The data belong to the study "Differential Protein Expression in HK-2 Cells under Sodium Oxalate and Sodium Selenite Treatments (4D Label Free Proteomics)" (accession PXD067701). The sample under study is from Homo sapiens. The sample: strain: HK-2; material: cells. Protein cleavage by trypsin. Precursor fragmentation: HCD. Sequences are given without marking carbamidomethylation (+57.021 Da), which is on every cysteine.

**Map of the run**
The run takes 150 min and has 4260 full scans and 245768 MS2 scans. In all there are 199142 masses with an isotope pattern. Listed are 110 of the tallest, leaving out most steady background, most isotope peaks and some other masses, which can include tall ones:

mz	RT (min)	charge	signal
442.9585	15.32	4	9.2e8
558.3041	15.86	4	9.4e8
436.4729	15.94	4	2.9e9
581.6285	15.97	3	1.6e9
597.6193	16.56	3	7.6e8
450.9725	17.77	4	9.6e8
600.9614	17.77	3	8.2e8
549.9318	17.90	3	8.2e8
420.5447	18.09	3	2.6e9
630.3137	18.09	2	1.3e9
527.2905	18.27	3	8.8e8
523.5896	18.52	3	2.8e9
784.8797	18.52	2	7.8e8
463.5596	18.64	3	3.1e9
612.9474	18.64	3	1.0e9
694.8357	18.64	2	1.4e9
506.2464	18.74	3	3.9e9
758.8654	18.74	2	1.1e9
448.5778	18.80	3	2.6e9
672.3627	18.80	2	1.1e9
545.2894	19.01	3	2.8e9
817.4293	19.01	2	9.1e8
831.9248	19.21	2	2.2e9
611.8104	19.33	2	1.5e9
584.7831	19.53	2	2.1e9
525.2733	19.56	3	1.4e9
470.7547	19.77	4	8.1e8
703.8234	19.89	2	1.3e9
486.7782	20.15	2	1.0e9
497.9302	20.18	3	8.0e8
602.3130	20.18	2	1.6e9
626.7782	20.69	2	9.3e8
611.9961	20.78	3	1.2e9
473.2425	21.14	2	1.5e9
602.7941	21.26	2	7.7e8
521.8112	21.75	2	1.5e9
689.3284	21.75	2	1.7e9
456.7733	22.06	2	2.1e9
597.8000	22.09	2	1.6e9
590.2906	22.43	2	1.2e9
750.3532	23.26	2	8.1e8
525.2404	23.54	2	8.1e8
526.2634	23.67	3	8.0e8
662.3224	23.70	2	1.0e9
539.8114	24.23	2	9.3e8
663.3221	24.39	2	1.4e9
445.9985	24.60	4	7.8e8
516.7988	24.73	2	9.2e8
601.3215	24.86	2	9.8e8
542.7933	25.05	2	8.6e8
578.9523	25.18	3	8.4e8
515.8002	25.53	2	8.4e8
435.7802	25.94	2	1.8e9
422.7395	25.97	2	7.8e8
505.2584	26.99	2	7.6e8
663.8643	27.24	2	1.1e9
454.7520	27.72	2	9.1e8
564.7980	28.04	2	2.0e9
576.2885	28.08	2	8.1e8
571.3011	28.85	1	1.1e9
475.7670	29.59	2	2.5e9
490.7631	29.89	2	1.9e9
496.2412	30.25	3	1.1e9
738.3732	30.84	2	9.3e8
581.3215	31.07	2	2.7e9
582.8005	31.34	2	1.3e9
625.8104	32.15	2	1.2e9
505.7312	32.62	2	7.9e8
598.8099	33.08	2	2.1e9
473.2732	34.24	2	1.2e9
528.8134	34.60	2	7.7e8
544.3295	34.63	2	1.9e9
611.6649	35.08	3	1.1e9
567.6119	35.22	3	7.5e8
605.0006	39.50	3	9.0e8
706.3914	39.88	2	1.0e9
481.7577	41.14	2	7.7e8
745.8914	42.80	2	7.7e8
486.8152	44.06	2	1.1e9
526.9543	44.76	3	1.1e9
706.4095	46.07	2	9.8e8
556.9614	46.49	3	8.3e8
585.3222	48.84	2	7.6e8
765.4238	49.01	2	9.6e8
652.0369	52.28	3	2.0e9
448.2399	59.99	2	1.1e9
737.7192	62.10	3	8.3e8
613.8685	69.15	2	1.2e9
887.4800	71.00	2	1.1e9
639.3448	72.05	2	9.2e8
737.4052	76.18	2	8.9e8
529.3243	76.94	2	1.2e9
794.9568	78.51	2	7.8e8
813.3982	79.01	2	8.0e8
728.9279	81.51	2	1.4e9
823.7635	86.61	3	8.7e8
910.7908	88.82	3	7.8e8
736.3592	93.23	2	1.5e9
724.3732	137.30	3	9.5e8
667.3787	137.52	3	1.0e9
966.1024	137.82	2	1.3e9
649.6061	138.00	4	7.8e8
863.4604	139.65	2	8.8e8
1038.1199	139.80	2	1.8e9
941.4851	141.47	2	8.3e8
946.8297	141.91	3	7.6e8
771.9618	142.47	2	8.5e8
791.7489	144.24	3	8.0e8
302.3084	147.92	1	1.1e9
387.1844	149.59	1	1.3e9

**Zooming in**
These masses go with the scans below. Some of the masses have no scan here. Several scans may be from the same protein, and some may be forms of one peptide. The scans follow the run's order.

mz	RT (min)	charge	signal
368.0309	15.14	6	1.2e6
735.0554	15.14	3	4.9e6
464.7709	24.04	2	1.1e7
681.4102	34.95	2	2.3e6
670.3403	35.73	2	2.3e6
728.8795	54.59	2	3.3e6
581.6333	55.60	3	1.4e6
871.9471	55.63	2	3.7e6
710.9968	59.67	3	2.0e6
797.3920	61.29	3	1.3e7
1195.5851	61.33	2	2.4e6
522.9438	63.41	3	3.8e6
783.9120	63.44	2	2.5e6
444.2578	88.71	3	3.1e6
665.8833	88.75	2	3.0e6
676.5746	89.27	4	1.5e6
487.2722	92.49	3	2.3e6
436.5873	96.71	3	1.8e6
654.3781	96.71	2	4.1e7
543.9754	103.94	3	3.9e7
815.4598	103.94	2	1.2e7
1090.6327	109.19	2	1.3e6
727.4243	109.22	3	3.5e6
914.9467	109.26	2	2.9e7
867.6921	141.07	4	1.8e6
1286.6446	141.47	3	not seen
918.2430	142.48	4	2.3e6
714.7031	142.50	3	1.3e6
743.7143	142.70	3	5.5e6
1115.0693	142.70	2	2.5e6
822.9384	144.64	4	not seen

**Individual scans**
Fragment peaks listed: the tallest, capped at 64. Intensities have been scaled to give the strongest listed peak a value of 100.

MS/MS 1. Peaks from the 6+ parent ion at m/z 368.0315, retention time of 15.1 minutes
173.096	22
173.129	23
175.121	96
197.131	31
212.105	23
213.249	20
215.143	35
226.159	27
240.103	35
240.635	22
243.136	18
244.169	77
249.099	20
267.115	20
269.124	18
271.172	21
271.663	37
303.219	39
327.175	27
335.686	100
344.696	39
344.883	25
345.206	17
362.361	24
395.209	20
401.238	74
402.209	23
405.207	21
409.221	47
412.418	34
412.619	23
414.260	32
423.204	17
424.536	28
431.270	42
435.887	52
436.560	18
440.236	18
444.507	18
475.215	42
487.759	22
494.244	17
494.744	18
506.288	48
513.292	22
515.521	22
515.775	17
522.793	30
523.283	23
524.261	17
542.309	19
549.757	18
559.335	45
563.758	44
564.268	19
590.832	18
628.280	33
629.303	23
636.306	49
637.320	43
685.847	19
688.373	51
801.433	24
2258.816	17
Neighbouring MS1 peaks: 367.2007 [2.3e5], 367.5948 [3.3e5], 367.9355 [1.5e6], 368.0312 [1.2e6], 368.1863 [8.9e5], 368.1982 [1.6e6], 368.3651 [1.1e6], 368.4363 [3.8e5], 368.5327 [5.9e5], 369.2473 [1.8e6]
ID: QQGDHSLKEHELLEQQKR 0.90
From: Splicing factor 3B subunit 2 (SF3B2, Q13435)
Marked peaks:
mz,ion
335.686,y_5-H2O++
175.121,y_1
401.238,y_6++
688.373,y_5
636.306,b_11-H2O++
559.335,y_4
431.270,y_3
303.219,y_2
344.696,y_5++
271.663,y_4-NH3++
240.103,b_2-NH3
513.292,y_8-H2O++
395.209,internal KEH
542.309,y_4-NH3
590.832,y_9++

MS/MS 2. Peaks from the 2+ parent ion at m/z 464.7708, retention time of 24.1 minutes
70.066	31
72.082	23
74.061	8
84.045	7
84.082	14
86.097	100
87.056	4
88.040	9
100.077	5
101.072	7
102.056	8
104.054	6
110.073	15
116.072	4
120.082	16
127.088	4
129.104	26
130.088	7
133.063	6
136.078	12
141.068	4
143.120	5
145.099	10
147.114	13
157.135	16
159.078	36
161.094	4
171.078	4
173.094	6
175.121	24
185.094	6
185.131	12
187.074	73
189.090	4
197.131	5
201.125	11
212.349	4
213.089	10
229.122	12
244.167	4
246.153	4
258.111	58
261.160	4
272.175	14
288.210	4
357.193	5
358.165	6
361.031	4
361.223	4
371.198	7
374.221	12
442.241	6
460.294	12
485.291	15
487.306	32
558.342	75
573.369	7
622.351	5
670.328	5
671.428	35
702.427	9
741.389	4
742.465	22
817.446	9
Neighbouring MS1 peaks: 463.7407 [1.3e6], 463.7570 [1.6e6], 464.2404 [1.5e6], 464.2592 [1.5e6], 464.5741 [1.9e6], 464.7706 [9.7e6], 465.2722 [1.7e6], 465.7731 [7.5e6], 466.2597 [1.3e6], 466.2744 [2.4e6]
ID: DAALALQAR 0.99
From: Alpha-1,3/1,6-mannosyltransferase ALG2 (ALG2, Q9H553)
Marked peaks:
mz,ion
86.097,L/I immonium
558.342,y_5
187.074,b_2
258.111,b_3
159.078,a_2
671.428,y_6
487.306,y_4
175.121,y_1
742.465,y_7
157.135,internal AL-CO
185.131,internal AL
374.221,y_3
88.040,a_1
101.072,Q immonium
84.045,Q-NH3 immonium
371.198,b_4
442.241,b_5
357.193,y_3-NH3

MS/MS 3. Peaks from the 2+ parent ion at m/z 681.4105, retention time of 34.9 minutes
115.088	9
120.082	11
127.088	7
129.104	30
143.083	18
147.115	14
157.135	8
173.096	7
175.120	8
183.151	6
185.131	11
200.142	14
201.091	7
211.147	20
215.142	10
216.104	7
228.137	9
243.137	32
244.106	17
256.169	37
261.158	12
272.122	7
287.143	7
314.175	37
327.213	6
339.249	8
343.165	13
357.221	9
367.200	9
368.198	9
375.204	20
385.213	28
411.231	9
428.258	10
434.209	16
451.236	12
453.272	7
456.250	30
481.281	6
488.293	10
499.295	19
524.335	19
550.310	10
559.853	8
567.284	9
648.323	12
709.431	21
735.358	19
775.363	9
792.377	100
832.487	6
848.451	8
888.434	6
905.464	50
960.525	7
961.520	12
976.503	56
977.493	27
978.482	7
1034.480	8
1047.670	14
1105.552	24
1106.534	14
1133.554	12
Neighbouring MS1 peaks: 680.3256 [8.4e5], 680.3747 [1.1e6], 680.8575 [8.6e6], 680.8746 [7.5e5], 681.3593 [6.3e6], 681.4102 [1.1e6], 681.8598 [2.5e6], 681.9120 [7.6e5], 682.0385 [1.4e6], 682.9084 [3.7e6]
ID: GWAPLKPLPPSAK 0.75
From: Copine-1 (CPNE1, Q99829), if the peptide is right
Marked peaks:
mz,ion
129.104,y_1-H2O
385.213,y_4-NH3
709.431,y_7
499.295,y_5
524.335,y_10++
244.106,b_2
147.115,y_1
200.142,y_2-H2O
1047.670,y_10
367.200,b_7-NH3++
559.853,y_11++
481.281,y_5-H2O

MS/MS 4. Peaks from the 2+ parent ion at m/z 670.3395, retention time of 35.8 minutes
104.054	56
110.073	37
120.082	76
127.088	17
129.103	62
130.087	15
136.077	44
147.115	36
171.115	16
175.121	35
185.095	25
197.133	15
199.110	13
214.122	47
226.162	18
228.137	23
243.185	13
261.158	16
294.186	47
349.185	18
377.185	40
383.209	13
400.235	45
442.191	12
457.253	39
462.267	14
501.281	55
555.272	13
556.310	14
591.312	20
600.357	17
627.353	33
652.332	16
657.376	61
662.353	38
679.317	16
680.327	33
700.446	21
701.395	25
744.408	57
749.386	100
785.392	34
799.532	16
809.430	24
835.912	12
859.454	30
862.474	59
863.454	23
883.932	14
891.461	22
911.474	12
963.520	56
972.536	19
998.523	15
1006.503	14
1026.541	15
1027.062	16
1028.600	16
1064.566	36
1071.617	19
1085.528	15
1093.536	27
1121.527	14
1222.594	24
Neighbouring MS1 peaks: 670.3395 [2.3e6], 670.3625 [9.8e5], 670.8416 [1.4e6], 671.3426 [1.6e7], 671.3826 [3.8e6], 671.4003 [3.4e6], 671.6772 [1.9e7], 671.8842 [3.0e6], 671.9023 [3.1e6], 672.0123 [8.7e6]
ID: SGMTTLSAELSSR 0.99
From: Runt-related transcription factor 1 (RUNX1, Q01196)
Marked peaks:
mz,ion
749.386,y_7
862.474,y_8
104.054,M immonium
963.520,y_9
662.353,y_6
1064.566,y_10
175.121,y_1
591.312,y_5
349.185,y_3
462.267,y_4

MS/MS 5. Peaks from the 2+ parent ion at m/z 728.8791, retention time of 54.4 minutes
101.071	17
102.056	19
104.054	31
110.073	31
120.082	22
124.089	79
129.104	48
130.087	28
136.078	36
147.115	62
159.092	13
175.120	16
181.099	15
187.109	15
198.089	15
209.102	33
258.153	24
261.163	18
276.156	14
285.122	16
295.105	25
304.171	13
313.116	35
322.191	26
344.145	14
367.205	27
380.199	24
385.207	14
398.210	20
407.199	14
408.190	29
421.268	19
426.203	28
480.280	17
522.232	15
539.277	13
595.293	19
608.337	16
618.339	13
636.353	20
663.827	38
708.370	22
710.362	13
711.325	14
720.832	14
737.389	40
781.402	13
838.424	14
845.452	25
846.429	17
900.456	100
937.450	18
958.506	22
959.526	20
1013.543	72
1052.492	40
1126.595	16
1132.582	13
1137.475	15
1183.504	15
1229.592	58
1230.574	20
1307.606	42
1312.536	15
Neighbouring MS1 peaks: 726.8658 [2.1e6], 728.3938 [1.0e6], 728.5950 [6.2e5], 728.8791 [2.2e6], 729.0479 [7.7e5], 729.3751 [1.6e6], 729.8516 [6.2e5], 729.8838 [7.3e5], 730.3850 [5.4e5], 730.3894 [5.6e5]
ID: EGGSLLYEQLGYK 0.99
From: Sodium-coupled neutral amino acid symporter 2 (SLC38A2, Q96QD8)
Marked peaks:
mz,ion
900.456,y_7
1013.543,y_8
147.115,y_1
129.104,y_1-H2O
737.389,y_6
136.078,Y immonium
313.116,b_4-H2O
426.203,b_5-H2O
130.087,y_1-NH3
367.205,y_3
102.056,a_1
480.280,y_4
101.071,Q immonium
1126.595,y_9
608.337,y_5
539.277,b_6-H2O

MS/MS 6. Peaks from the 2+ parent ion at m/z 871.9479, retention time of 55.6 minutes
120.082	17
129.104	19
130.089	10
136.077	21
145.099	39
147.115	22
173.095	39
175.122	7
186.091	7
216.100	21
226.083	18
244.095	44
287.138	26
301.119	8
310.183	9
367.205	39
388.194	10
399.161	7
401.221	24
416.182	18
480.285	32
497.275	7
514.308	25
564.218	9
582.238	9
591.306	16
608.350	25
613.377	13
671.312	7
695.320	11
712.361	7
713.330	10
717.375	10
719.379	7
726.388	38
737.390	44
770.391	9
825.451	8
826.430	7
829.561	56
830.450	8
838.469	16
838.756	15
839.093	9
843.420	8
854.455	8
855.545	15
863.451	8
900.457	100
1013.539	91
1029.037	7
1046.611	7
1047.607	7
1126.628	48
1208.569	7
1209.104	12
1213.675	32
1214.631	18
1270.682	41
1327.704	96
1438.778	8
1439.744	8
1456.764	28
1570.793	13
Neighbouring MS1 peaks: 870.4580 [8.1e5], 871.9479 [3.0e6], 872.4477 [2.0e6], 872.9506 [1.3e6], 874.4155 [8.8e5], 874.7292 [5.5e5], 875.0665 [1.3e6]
Against scan 5, this peptide measures about 286.14 Da heavier. The peaks in common include that scan's y_1, y_3, y_4, y_5, y_6, y_7 and y_8.
ID: TANEGGSLLYEQLGYK 0.99
From: Sodium-coupled neutral amino acid symporter 2 (SLC38A2, Q96QD8)
Marked peaks:
mz,ion
900.457,y_7
1327.704,y_12
1013.539,y_8
1126.628,y_9
244.095,internal NE
737.390,y_6
1270.682,y_11
173.095,b_2
367.205,y_3
145.099,a_2
480.285,y_4
287.138,b_3
608.350,y_5
147.115,y_1
216.100,internal NE-CO
136.077,Y immonium
129.104,y_1-H2O
416.182,b_4
226.083,internal NE-H2O
1570.793,y_14
130.089,y_1-NH3
310.183,y_2
301.119,internal NEG
186.091,internal AN
719.379,y_6-H2O

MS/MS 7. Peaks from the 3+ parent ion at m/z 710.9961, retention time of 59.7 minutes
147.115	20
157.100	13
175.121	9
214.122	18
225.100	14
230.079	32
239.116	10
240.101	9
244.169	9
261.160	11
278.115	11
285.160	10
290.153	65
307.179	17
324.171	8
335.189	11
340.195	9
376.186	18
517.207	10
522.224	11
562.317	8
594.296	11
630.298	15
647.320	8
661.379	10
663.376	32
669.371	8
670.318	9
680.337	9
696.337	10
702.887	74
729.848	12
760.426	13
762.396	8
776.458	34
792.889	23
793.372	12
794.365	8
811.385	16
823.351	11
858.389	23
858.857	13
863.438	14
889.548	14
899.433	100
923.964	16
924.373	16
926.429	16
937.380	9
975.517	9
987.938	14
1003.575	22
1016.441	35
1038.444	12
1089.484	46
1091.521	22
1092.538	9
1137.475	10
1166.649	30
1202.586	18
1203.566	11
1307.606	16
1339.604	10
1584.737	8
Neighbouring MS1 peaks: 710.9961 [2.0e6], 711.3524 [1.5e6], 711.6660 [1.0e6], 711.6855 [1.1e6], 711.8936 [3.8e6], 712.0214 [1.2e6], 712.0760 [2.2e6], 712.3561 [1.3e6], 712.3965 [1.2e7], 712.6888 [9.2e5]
ID: VGGAMMGSTHIYDMSTVMSR 0.99
From: Splicing factor 3B subunit 2 (SF3B2, Q13435)
Marked peaks:
mz,ion
1089.484,y_9
1016.441,y_19++
858.389,y_15++
214.122,b_3
1202.586,y_10
926.429,y_8
811.385,y_7
987.938,y_18++
157.100,b_2
793.372,y_7-H2O
1339.604,y_11
285.160,b_4
680.337,y_6
175.121,y_1
670.318,y_11++
794.365,y_7-NH3
1584.737,y_14

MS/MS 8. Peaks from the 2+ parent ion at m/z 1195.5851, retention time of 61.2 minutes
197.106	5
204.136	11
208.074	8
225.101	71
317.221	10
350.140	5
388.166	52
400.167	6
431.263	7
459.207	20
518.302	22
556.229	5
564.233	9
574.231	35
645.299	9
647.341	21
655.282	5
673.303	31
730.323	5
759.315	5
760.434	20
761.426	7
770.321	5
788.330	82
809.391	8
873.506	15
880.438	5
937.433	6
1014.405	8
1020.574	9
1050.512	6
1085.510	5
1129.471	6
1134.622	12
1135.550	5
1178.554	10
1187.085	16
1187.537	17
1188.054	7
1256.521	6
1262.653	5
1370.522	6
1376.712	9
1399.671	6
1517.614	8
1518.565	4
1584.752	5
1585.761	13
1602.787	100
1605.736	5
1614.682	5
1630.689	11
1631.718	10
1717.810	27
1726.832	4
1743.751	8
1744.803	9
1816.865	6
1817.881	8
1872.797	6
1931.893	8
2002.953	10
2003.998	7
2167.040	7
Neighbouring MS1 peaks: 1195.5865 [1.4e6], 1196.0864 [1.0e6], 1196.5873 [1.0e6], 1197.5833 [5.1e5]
ID: SHYADVDPENQNFLLESNLGK 0.99
From: Sodium-coupled neutral amino acid symporter 2 (SLC38A2, Q96QD8)
Marked peaks:
mz,ion
1602.787,y_14
788.330,b_7
225.101,b_2
388.166,b_3
574.231,b_5
673.303,b_6
1717.810,y_15
518.302,y_5
647.341,y_6
760.434,y_7
459.207,b_4
873.506,y_8
1585.761,y_14-NH3
1134.622,y_10
1630.689,b_14
204.136,y_2
317.221,y_3
2002.953,y_18
1020.574,y_9
1376.712,y_12
645.299,a_6
1517.614,b_13
1014.405,b_9
431.263,y_4
1256.521,b_11
759.315,b_13++
556.229,b_10-NH3++
655.282,b_6-H2O
730.323,internal PENQNF
1085.510,b_19-NH3++
770.321,b_7-H2O
197.106,a_2
1262.653,y_11

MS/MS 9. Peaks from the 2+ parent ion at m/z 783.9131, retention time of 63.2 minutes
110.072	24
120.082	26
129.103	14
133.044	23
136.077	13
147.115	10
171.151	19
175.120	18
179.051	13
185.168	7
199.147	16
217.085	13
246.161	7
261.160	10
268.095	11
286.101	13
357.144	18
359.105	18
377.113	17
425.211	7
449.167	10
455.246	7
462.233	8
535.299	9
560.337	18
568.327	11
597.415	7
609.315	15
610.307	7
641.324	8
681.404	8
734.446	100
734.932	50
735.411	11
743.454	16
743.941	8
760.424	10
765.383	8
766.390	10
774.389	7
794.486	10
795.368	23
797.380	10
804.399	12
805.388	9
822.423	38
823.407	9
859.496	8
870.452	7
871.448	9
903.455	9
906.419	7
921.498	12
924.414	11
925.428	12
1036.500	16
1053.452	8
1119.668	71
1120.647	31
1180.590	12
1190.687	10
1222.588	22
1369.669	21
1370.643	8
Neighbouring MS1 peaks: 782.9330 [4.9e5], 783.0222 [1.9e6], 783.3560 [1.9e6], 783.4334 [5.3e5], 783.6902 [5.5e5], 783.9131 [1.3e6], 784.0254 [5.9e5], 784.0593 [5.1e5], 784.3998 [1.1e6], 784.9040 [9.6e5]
ID: DTCAPEVILHAVGGK 0.99
From: 3'(2'),5'-bisphosphate nucleotidase 1 (BPNT1, O95861)
Marked peaks:
mz,ion
1119.668,y_11
110.072,H immonium
133.044,C(cam) immonium
359.105,b_3-H2O
560.337,y_11++
377.113,b_3
129.103,y_1-H2O
217.085,b_2
568.327,y_6
1190.687,y_12
794.486,y_8
261.160,y_3
147.115,y_1
681.404,y_7

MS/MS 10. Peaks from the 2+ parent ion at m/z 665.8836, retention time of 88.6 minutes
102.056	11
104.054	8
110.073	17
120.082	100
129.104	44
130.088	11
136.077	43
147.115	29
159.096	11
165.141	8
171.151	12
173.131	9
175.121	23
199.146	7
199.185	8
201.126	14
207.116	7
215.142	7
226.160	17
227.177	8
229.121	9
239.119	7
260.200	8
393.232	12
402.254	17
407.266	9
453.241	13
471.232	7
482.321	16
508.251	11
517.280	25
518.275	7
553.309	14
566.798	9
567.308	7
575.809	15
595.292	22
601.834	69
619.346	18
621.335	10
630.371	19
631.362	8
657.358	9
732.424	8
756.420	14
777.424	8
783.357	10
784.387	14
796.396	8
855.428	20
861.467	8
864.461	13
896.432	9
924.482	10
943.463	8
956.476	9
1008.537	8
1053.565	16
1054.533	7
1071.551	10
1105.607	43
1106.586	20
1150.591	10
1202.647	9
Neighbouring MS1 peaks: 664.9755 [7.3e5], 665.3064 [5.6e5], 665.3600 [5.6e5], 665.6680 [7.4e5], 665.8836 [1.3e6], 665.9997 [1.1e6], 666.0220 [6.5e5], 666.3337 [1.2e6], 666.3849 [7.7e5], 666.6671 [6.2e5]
ID: KPPFELPDFIK 0.99
From: Splicing factor 3B subunit 2 (SF3B2, Q13435)
Marked peaks:
mz,ion
120.082,F immonium
601.834,y_10++
129.104,y_1-H2O
1105.607,y_9
147.115,y_1
619.346,y_5
553.309,y_9++
453.241,b_4-NH3
102.056,E immonium
130.088,y_1-NH3
1071.551,b_9
924.482,b_8
657.358,prec-NH3++
407.266,y_3
1202.647,y_10
260.200,y_2
861.467,y_7
732.424,y_6
1008.537,y_8
1054.533,b_9-NH3

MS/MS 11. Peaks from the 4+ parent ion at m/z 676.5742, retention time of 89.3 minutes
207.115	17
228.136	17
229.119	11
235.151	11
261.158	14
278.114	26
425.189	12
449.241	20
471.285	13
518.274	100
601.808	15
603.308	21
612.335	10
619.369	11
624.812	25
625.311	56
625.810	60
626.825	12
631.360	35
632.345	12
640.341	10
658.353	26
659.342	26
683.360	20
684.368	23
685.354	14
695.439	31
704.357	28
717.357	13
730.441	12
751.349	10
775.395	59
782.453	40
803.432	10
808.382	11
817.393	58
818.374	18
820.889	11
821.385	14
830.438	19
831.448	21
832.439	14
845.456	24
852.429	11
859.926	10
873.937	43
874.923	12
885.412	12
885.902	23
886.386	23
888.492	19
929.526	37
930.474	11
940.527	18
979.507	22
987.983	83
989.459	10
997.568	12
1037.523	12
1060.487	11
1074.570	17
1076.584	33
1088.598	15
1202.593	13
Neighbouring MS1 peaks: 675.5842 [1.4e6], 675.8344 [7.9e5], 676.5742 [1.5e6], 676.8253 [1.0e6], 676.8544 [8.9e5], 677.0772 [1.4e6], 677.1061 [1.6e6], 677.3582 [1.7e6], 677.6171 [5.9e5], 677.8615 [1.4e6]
ID: FSCFFHYAVDNLGADAIATGHYAR 0.60
From: Mitochondrial tRNA-specific 2-thiouridylase 1 (TRMU, O75648), if the peptide is right
Marked peaks:
mz,ion
775.395,y_7
704.357,y_6
658.353,y_13++
603.308,y_5
207.115,a_2
601.808,y_12++
930.474,y_18-H2O++
751.349,b_12++

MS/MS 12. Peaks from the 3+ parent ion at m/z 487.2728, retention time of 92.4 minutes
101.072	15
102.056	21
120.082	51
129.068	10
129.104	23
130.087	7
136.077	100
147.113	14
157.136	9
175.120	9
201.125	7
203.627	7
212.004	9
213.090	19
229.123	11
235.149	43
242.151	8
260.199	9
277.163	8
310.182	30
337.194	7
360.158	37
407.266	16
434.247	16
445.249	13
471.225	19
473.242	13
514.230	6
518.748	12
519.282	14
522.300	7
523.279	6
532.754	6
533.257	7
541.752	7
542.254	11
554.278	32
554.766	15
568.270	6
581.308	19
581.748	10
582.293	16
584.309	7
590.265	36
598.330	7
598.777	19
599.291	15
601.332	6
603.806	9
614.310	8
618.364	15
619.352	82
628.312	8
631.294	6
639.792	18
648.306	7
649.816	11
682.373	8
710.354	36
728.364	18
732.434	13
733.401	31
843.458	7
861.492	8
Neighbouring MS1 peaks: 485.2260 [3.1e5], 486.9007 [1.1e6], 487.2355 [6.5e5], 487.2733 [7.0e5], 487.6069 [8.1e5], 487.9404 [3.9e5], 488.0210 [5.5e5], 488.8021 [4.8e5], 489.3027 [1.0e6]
Relative to scan 10, the neutral mass is about 129.04 Da heavier. Recurring here: that scan's y_1, y_2, y_3, y_5 and y_6.
ID: EKPPFELPDFIK 0.99
From: Splicing factor 3B subunit 2 (SF3B2, Q13435)
Marked peaks:
mz,ion
619.352,y_5
120.082,F immonium
360.158,internal PDF
710.354,b_6-H2O
310.182,y_5++
129.104,y_1-H2O
102.056,a_1
471.225,internal PPFE
581.308,b_5-H2O
728.364,b_6
407.266,y_3
434.247,b_4-H2O
582.293,b_5-NH3
147.113,y_1
473.242,internal LPDF
732.434,y_6
518.748,b_9-NH3++
260.199,y_2
861.492,y_7
522.300,y_4
337.194,b_3-H2O
130.087,y_1-NH3
843.458,y_7-H2O
584.309,internal PPFEL
601.332,y_5-H2O

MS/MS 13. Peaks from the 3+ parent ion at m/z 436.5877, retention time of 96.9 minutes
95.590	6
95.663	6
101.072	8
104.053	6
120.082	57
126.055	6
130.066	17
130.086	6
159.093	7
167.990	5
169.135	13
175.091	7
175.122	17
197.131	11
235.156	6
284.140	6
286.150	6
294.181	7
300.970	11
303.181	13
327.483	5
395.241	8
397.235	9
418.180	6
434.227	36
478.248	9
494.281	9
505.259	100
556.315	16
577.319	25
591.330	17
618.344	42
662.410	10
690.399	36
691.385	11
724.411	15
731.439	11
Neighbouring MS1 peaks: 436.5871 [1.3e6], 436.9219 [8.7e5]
ID: VPPPWLIAMQR 0.99
From: Splicing factor 3B subunit 2 (SF3B2, Q13435)
Marked peaks:
mz,ion
505.259,y_4
618.344,y_5
434.227,y_3
690.399,b_6
577.319,b_5
591.330,internal PPPWL
175.122,y_1
556.315,y_9++
169.135,a_2
303.181,y_2
731.439,y_6
197.131,b_2
662.410,a_6
478.248,internal PPPW
494.281,internal PPWL
101.072,Q immonium
294.181,b_3
159.093,W immonium
286.150,y_2-NH3
284.140,internal PW
104.053,M immonium

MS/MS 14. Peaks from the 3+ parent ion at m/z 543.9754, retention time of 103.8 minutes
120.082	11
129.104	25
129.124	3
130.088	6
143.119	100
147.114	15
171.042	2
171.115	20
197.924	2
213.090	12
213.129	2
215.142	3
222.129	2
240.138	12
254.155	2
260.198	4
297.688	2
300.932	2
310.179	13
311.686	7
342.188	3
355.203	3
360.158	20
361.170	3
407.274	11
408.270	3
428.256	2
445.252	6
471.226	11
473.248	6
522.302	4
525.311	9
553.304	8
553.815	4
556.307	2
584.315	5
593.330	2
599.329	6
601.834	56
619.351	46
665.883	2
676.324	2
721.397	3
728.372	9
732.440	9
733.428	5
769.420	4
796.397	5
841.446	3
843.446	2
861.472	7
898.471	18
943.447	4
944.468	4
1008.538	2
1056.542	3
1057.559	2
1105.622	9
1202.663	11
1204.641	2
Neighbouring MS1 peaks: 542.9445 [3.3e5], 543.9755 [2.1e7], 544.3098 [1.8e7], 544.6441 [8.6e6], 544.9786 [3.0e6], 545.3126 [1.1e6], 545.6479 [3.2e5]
Relative to scan 12, the neutral mass is about 170.11 Da heavier. Shared peaks include that scan's y_1, y_2, y_3, y_4, y_5, y_5++, y_6 and y_7. Moved by the same mass: that scan's b_6 to 898.471 (b_8 here).
ID: GIEKPPFELPDFIK 0.99
From: Splicing factor 3B subunit 2 (SF3B2, Q13435)
Marked peaks:
mz,ion
143.119,a_2
601.834,y_10++
619.351,y_5
129.104,y_1-H2O
360.158,internal PDF
171.115,b_2
898.471,b_8
147.114,y_1
310.179,y_5++
213.090,internal PD
1202.663,y_10
407.274,y_3
120.082,F immonium
471.226,internal PPFE
1105.622,y_9
732.440,y_6
525.311,b_5
553.304,y_9++
861.472,y_7
311.686,b_6++
473.248,internal LPDF
130.088,y_1-NH3
584.315,internal PPFEL
260.198,y_2
769.420,b_7
522.302,y_4
342.188,internal PPF
721.397,y_12-H2O++
355.203,internal EKP
665.883,y_11++
1008.538,y_8
593.330,y_10-NH3++
428.256,b_4
254.155,b_5-H2O++

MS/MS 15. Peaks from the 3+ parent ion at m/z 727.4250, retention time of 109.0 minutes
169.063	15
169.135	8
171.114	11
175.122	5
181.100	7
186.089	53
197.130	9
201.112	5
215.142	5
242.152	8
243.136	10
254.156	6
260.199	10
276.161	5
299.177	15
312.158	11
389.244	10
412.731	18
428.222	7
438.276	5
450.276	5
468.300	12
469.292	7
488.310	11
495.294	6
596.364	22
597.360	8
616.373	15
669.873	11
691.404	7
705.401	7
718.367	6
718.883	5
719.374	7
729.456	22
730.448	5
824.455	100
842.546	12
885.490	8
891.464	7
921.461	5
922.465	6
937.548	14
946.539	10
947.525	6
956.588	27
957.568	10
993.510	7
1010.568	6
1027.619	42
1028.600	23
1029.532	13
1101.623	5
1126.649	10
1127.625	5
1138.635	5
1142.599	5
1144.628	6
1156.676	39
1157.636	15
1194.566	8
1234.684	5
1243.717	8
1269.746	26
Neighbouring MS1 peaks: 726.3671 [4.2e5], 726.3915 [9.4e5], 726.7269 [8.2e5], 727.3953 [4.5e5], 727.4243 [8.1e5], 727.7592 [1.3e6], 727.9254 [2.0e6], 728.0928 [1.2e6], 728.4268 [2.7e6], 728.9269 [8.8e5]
ID: VAAPVGPVGPTPTVLPMGAPVPR 0.99
From: Splicing factor 3B subunit 2 (SF3B2, Q13435)
Marked peaks:
mz,ion
824.455,y_8
596.364,y_6
412.731,y_8++
937.548,y_9
468.300,y_4
171.114,b_2
946.539,b_11
1126.649,b_13-H2O
1243.717,b_14
242.152,b_3
691.404,b_8
495.294,b_6
1144.628,b_13
438.276,b_5
450.276,internal PVGPV
1234.684,y_12
175.122,y_1

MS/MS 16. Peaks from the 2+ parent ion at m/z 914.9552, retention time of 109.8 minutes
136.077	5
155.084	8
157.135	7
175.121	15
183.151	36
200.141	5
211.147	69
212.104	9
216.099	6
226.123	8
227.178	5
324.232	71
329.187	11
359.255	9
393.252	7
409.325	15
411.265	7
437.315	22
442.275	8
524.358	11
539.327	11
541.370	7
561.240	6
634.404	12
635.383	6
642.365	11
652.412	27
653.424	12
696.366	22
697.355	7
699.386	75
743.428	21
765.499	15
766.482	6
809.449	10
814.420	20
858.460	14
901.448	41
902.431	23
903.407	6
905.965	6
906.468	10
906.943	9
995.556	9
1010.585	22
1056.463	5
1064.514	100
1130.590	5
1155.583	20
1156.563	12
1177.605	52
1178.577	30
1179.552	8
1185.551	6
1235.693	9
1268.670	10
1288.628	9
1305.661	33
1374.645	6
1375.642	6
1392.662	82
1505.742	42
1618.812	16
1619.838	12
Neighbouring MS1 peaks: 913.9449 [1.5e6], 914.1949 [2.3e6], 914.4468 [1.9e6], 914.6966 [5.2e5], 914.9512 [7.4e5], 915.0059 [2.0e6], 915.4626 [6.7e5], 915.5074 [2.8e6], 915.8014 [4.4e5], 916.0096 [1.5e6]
ID: DSPNFLCSVLPTHWR 0.80
From: Runt-related transcription factor 1 (RUNX1, Q01196), if the peptide is right
Marked peaks:
mz,ion
696.366,y_5
1155.583,y_9
175.121,y_1
1268.670,y_10
809.449,y_6
995.556,y_8
561.240,b_5

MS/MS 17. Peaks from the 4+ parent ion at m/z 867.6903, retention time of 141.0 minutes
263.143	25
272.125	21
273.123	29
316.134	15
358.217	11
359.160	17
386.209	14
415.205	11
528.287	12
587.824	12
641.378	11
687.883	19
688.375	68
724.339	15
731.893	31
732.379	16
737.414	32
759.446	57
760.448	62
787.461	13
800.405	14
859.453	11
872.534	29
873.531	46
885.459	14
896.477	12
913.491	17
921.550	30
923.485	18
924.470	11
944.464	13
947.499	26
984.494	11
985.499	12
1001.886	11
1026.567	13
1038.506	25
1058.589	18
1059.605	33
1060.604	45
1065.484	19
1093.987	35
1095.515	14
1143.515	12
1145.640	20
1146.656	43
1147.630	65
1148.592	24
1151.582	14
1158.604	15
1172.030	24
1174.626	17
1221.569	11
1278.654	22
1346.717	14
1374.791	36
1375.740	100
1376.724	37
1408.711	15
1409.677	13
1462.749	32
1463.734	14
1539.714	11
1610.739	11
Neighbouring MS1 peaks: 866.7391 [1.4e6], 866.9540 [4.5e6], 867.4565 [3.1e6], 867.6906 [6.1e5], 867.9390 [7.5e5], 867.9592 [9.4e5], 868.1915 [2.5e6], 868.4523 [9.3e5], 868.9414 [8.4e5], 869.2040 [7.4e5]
ID: ASNLPMSVIIVGVGGADFEAMEQLDADGGPLHTR 0.90
From: Copine-1 (CPNE1, Q99829)
Marked peaks:
mz,ion
1093.987,y_21++
737.414,y_7
273.123,b_3
1038.506,y_10
1172.030,y_23++
1065.484,y_20++
923.485,y_9
913.491,b_9
800.405,b_8
1151.582,y_11
386.209,b_4
1026.567,b_10
1143.515,y_22++
1610.739,y_15
1539.714,y_14
1221.569,y_24++

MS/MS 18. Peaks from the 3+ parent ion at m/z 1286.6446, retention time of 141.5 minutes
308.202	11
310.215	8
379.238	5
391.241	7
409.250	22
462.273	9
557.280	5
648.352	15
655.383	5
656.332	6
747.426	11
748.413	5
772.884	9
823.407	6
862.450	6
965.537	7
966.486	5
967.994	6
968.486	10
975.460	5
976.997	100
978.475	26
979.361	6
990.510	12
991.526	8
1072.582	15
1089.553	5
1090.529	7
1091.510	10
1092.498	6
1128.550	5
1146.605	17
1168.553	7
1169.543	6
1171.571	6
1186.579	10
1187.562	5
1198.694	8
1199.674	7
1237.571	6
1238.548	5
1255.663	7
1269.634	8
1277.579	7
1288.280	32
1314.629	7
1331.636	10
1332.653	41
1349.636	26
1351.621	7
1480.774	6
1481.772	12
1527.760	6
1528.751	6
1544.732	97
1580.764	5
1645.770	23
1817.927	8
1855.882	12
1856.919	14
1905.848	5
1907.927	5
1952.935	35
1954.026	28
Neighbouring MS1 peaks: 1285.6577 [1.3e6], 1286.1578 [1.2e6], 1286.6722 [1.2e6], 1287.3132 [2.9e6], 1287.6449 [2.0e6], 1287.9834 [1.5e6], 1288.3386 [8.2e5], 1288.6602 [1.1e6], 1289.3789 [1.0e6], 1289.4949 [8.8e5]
ID: SNGLGPVMSGNTAYPVISCPPLTPDWGVQDVWSSLR 0.90
From: Bifunctional phosphoribosylaminoimidazole carboxylase/phosphoribosylaminoimidazole succinocarboxamide synthetase (PAICS, P22234)
Marked peaks:
mz,ion
976.997,y_17++
1544.732,y_13
1332.653,y_11
1349.636,b_14
1645.770,y_14
409.250,internal PPLT
1146.605,y_10
648.352,y_5
990.510,y_8
747.426,y_6
308.202,internal PPL
1331.636,b_14-H2O
1091.510,y_19-H2O++
1186.579,b_13
968.486,y_17-NH3++
462.273,y_4
772.884,y_13++
310.215,internal PVI
1168.553,b_13-H2O
862.450,y_7
1169.543,b_13-NH3
1528.751,b_16-NH3
823.407,y_14++
967.994,y_17-H2O++
1527.760,b_16-H2O
557.280,internal PVISC
1905.848,b_19
1089.553,y_9

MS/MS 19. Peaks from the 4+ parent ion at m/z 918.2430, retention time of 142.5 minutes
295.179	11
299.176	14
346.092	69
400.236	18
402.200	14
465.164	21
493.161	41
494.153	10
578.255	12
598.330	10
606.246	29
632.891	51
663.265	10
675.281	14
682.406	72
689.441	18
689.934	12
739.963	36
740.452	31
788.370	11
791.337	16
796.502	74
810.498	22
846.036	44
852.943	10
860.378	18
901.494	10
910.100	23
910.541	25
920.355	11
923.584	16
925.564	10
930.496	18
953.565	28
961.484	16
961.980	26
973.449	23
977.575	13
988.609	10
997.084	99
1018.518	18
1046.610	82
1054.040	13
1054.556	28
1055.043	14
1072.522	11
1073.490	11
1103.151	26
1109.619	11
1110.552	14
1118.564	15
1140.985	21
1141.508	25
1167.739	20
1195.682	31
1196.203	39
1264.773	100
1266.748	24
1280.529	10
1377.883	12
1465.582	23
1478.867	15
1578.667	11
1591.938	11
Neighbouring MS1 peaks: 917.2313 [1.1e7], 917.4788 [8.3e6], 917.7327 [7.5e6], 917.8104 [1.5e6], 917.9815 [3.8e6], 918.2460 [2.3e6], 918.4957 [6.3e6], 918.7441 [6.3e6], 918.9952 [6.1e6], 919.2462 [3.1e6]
ID: DDDFLGGAECSLGQIVSSQVLTLPLMLKPGKPAGR 0.99
From: Copine-1 (CPNE1, Q99829)
Marked peaks:
mz,ion
1264.773,y_12
997.084,y_19++
1046.610,y_20++
796.502,y_15++
682.406,y_7
346.092,b_3
632.891,y_12++
846.036,y_16++
493.161,b_4
739.963,y_14++
1195.682,y_23++
606.246,b_5
953.565,y_18++
1103.151,y_21++
1465.582,b_14
810.498,y_8
465.164,a_4
400.236,y_4
791.337,b_8
923.584,y_9
1478.867,y_14
402.200,internal VSSQ
299.176,internal LGQ
920.355,b_9
1578.667,b_15
663.265,b_6
1280.529,b_12

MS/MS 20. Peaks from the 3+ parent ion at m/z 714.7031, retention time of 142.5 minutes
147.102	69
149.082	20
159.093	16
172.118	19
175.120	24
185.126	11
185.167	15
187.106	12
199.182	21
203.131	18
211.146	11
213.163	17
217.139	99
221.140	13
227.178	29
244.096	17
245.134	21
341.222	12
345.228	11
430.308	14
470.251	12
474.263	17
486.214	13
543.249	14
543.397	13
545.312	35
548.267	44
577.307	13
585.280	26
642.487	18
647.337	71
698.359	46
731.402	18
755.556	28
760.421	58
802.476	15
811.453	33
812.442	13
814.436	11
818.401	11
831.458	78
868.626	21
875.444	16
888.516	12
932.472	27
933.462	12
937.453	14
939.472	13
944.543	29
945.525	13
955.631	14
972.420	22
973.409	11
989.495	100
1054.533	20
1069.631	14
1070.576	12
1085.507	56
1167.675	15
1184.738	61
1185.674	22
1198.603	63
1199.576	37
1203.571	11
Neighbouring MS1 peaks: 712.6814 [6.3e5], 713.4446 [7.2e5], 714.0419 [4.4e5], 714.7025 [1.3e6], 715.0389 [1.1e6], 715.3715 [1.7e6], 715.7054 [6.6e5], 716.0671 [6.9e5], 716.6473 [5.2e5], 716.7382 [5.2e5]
ID: DPLCVLLQDVGGGSWAELGR 0.99
From: Copine-1 (CPNE1, Q99829)
Marked peaks:
mz,ion
989.495,y_10
698.359,b_6
545.312,y_5
811.453,b_7
932.472,y_9
585.280,b_5
175.120,y_1
1054.533,b_9
731.402,y_6
474.263,y_4
159.093,W immonium
875.444,y_8
486.214,b_4
470.251,internal PLCV
818.401,y_7
345.228,y_3
1203.571,y_12

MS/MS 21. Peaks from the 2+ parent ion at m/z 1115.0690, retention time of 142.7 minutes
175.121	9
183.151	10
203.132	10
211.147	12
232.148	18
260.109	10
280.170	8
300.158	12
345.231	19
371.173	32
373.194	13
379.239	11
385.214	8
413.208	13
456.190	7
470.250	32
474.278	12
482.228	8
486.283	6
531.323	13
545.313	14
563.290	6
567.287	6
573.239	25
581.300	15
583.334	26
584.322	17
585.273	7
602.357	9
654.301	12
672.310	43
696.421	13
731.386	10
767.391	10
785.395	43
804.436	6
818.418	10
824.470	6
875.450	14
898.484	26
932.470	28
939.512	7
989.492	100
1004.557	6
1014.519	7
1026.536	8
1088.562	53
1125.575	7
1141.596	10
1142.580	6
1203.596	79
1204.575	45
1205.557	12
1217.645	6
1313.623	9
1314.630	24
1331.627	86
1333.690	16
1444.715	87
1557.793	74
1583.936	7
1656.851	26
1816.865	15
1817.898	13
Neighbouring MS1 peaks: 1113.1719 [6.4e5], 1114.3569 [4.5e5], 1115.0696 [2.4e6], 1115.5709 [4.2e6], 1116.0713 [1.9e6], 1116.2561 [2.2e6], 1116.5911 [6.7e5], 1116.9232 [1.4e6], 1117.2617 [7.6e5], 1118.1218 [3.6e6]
Relative to scan 20, this peptide measures about 87.04 Da heavier. Recurring here: scan 20's y_3, y_5, y_6, y_7, y_8, y_9, y_10 and y_12. Moved by the same mass: that scan's b_4 to 573.239 (b_5 here), b_5 to 672.310 (b_6 here), b_6 to 785.395 (b_7 here), b_7 to 898.484 (b_8 here).
ID: SDPLCVLLQDVGGGSWAELGR 0.99
From: Copine-1 (CPNE1, Q99829)
Marked peaks:
mz,ion
989.492,y_10
1444.715,y_14
1331.627,y_13
1203.596,y_12
1557.793,y_15
1088.562,y_11
672.310,b_6
785.395,b_7
470.250,internal PLCV
932.470,y_9
583.334,internal PLCVL
1656.851,y_16
898.484,b_8
573.239,b_5
1314.630,y_13-NH3
345.231,y_3
545.313,y_5
875.450,y_8
696.421,internal PLCVLL
413.208,b_4
373.194,internal LCV
211.147,internal PL
474.278,y_4
654.301,b_6-H2O
260.109,internal CV
183.151,internal PL-CO
767.391,b_7-H2O
818.418,y_7
731.386,y_6
1313.623,y_13-H2O
175.121,y_1
385.214,a_4
1026.536,b_9
486.283,internal LCVL
Further peaks fit a co-eluting peptide: DALVNAVVDSLSAYGSTVSNLQHSALMAPSSLK, 3+, precursor 1115.92. Ions: b_3 300.158, y_5 531.323, y_6 602.357, y_10 1004.557

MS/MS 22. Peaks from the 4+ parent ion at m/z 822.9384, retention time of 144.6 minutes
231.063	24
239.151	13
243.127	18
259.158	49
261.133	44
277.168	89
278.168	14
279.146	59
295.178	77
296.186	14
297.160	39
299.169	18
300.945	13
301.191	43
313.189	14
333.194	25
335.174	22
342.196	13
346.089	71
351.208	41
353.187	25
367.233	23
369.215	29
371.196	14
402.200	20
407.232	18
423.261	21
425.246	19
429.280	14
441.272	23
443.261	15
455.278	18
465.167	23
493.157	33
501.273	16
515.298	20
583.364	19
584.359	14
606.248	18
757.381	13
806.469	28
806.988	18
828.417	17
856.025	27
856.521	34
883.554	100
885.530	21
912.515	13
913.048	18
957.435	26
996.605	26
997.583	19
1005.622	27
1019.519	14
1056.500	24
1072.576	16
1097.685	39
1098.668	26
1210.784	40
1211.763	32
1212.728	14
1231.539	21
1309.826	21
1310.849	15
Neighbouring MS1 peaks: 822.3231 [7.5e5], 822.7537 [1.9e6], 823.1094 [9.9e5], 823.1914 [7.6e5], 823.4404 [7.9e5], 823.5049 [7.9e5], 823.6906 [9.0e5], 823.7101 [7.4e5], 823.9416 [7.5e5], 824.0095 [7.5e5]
Against scan 19, this peptide measures about 381.22 Da lighter. The peaks in common include that scan's b_3, b_4 and b_5. Shifted by that mass, divided by the ion's charge: scan 19's y_7 to 301.191 (y_3 here), y_8 to 429.280 (y_4 here), y_12 to 883.554 (y_8 here), y_19++ to 806.469 (y_15++ here).
ID: DDDFLGGAECSLGQIVSSQVLTLPLMLKPGK 0.90
From: Copine-1 (CPNE1, Q99829)
Marked peaks:
mz,ion
883.554,y_8
346.089,b_3
301.191,y_3
1210.784,y_11
1097.685,y_10
856.521,y_16++ M+1
493.157,b_4
806.469,y_15++
856.025,y_16++
996.605,y_19-NH3++
231.063,b_2
465.167,a_4
1309.826,y_12
402.200,internal VSSQ
583.364,internal PLMLK
606.248,b_5
429.280,y_4

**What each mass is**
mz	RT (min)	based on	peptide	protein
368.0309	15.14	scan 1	QQGDHSLKEHELLEQQKR	SF3B2
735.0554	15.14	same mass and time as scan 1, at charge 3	QQGDHSLKEHELLEQQKR	SF3B2
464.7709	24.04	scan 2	DAALALQAR	ALG2
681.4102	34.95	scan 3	GWAPLKPLPPSAK (uncertain)	CPNE1, if the peptide is right
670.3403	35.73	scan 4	SGMTTLSAELSSR	RUNX1
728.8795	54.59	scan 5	EGGSLLYEQLGYK	SLC38A2
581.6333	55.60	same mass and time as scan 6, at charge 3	TANEGGSLLYEQLGYK	SLC38A2
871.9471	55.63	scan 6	TANEGGSLLYEQLGYK	SLC38A2
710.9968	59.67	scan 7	VGGAMMGSTHIYDMSTVMSR	SF3B2
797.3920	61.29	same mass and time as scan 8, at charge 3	SHYADVDPENQNFLLESNLGK	SLC38A2
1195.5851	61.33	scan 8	SHYADVDPENQNFLLESNLGK	SLC38A2
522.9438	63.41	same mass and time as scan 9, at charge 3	DTCAPEVILHAVGGK	BPNT1
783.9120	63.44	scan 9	DTCAPEVILHAVGGK	BPNT1
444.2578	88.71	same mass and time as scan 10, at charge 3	KPPFELPDFIK	SF3B2
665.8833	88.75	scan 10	KPPFELPDFIK	SF3B2
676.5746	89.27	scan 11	FSCFFHYAVDNLGADAIATGHYAR (uncertain)	TRMU, if the peptide is right
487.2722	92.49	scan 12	EKPPFELPDFIK	SF3B2
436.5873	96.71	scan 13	VPPPWLIAMQR	SF3B2
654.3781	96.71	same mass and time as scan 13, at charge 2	VPPPWLIAMQR	SF3B2
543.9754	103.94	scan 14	GIEKPPFELPDFIK	SF3B2
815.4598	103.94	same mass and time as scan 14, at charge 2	GIEKPPFELPDFIK	SF3B2
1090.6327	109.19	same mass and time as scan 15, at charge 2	VAAPVGPVGPTPTVLPMGAPVPR	SF3B2
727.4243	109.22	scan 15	VAAPVGPVGPTPTVLPMGAPVPR	SF3B2
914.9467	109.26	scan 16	DSPNFLCSVLPTHWR (uncertain)	RUNX1, if the peptide is right
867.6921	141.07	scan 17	ASNLPMSVIIVGVGGADFEAMEQLDADGGPLHTR	CPNE1
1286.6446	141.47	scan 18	SNGLGPVMSGNTAYPVISCPPLTPDWGVQDVWSSLR	PAICS
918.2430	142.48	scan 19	DDDFLGGAECSLGQIVSSQVLTLPLMLKPGKPAGR	CPNE1
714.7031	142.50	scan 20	DPLCVLLQDVGGGSWAELGR	CPNE1
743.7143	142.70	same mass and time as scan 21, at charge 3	SDPLCVLLQDVGGGSWAELGR	CPNE1
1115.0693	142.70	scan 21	SDPLCVLLQDVGGGSWAELGR	CPNE1
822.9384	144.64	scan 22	DDDFLGGAECSLGQIVSSQVLTLPLMLKPGK	CPNE1

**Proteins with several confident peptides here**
- Scans 1, 7, 10, 12, 13, 14 and 15: 7 peptides of Splicing factor 3B subunit 2 (SF3B2, Q13435). These scans cover residues 166-183, 223-245, 516-529, 628-638 and 795-814 of its 895 residues.
- Scans 5, 6 and 8: 3 peptides of Sodium-coupled neutral amino acid symporter 2 (SLC38A2, Q96QD8). These scans cover residues 39-59 and 125-140 of its 506 residues.
- Scans 17, 19, 20, 21 and 22: 5 peptides of Copine-1 (CPNE1, Q99829). These scans cover residues 26-46, 90-124 and 438-471 of its 537 residues. Scan 3 may belong here too.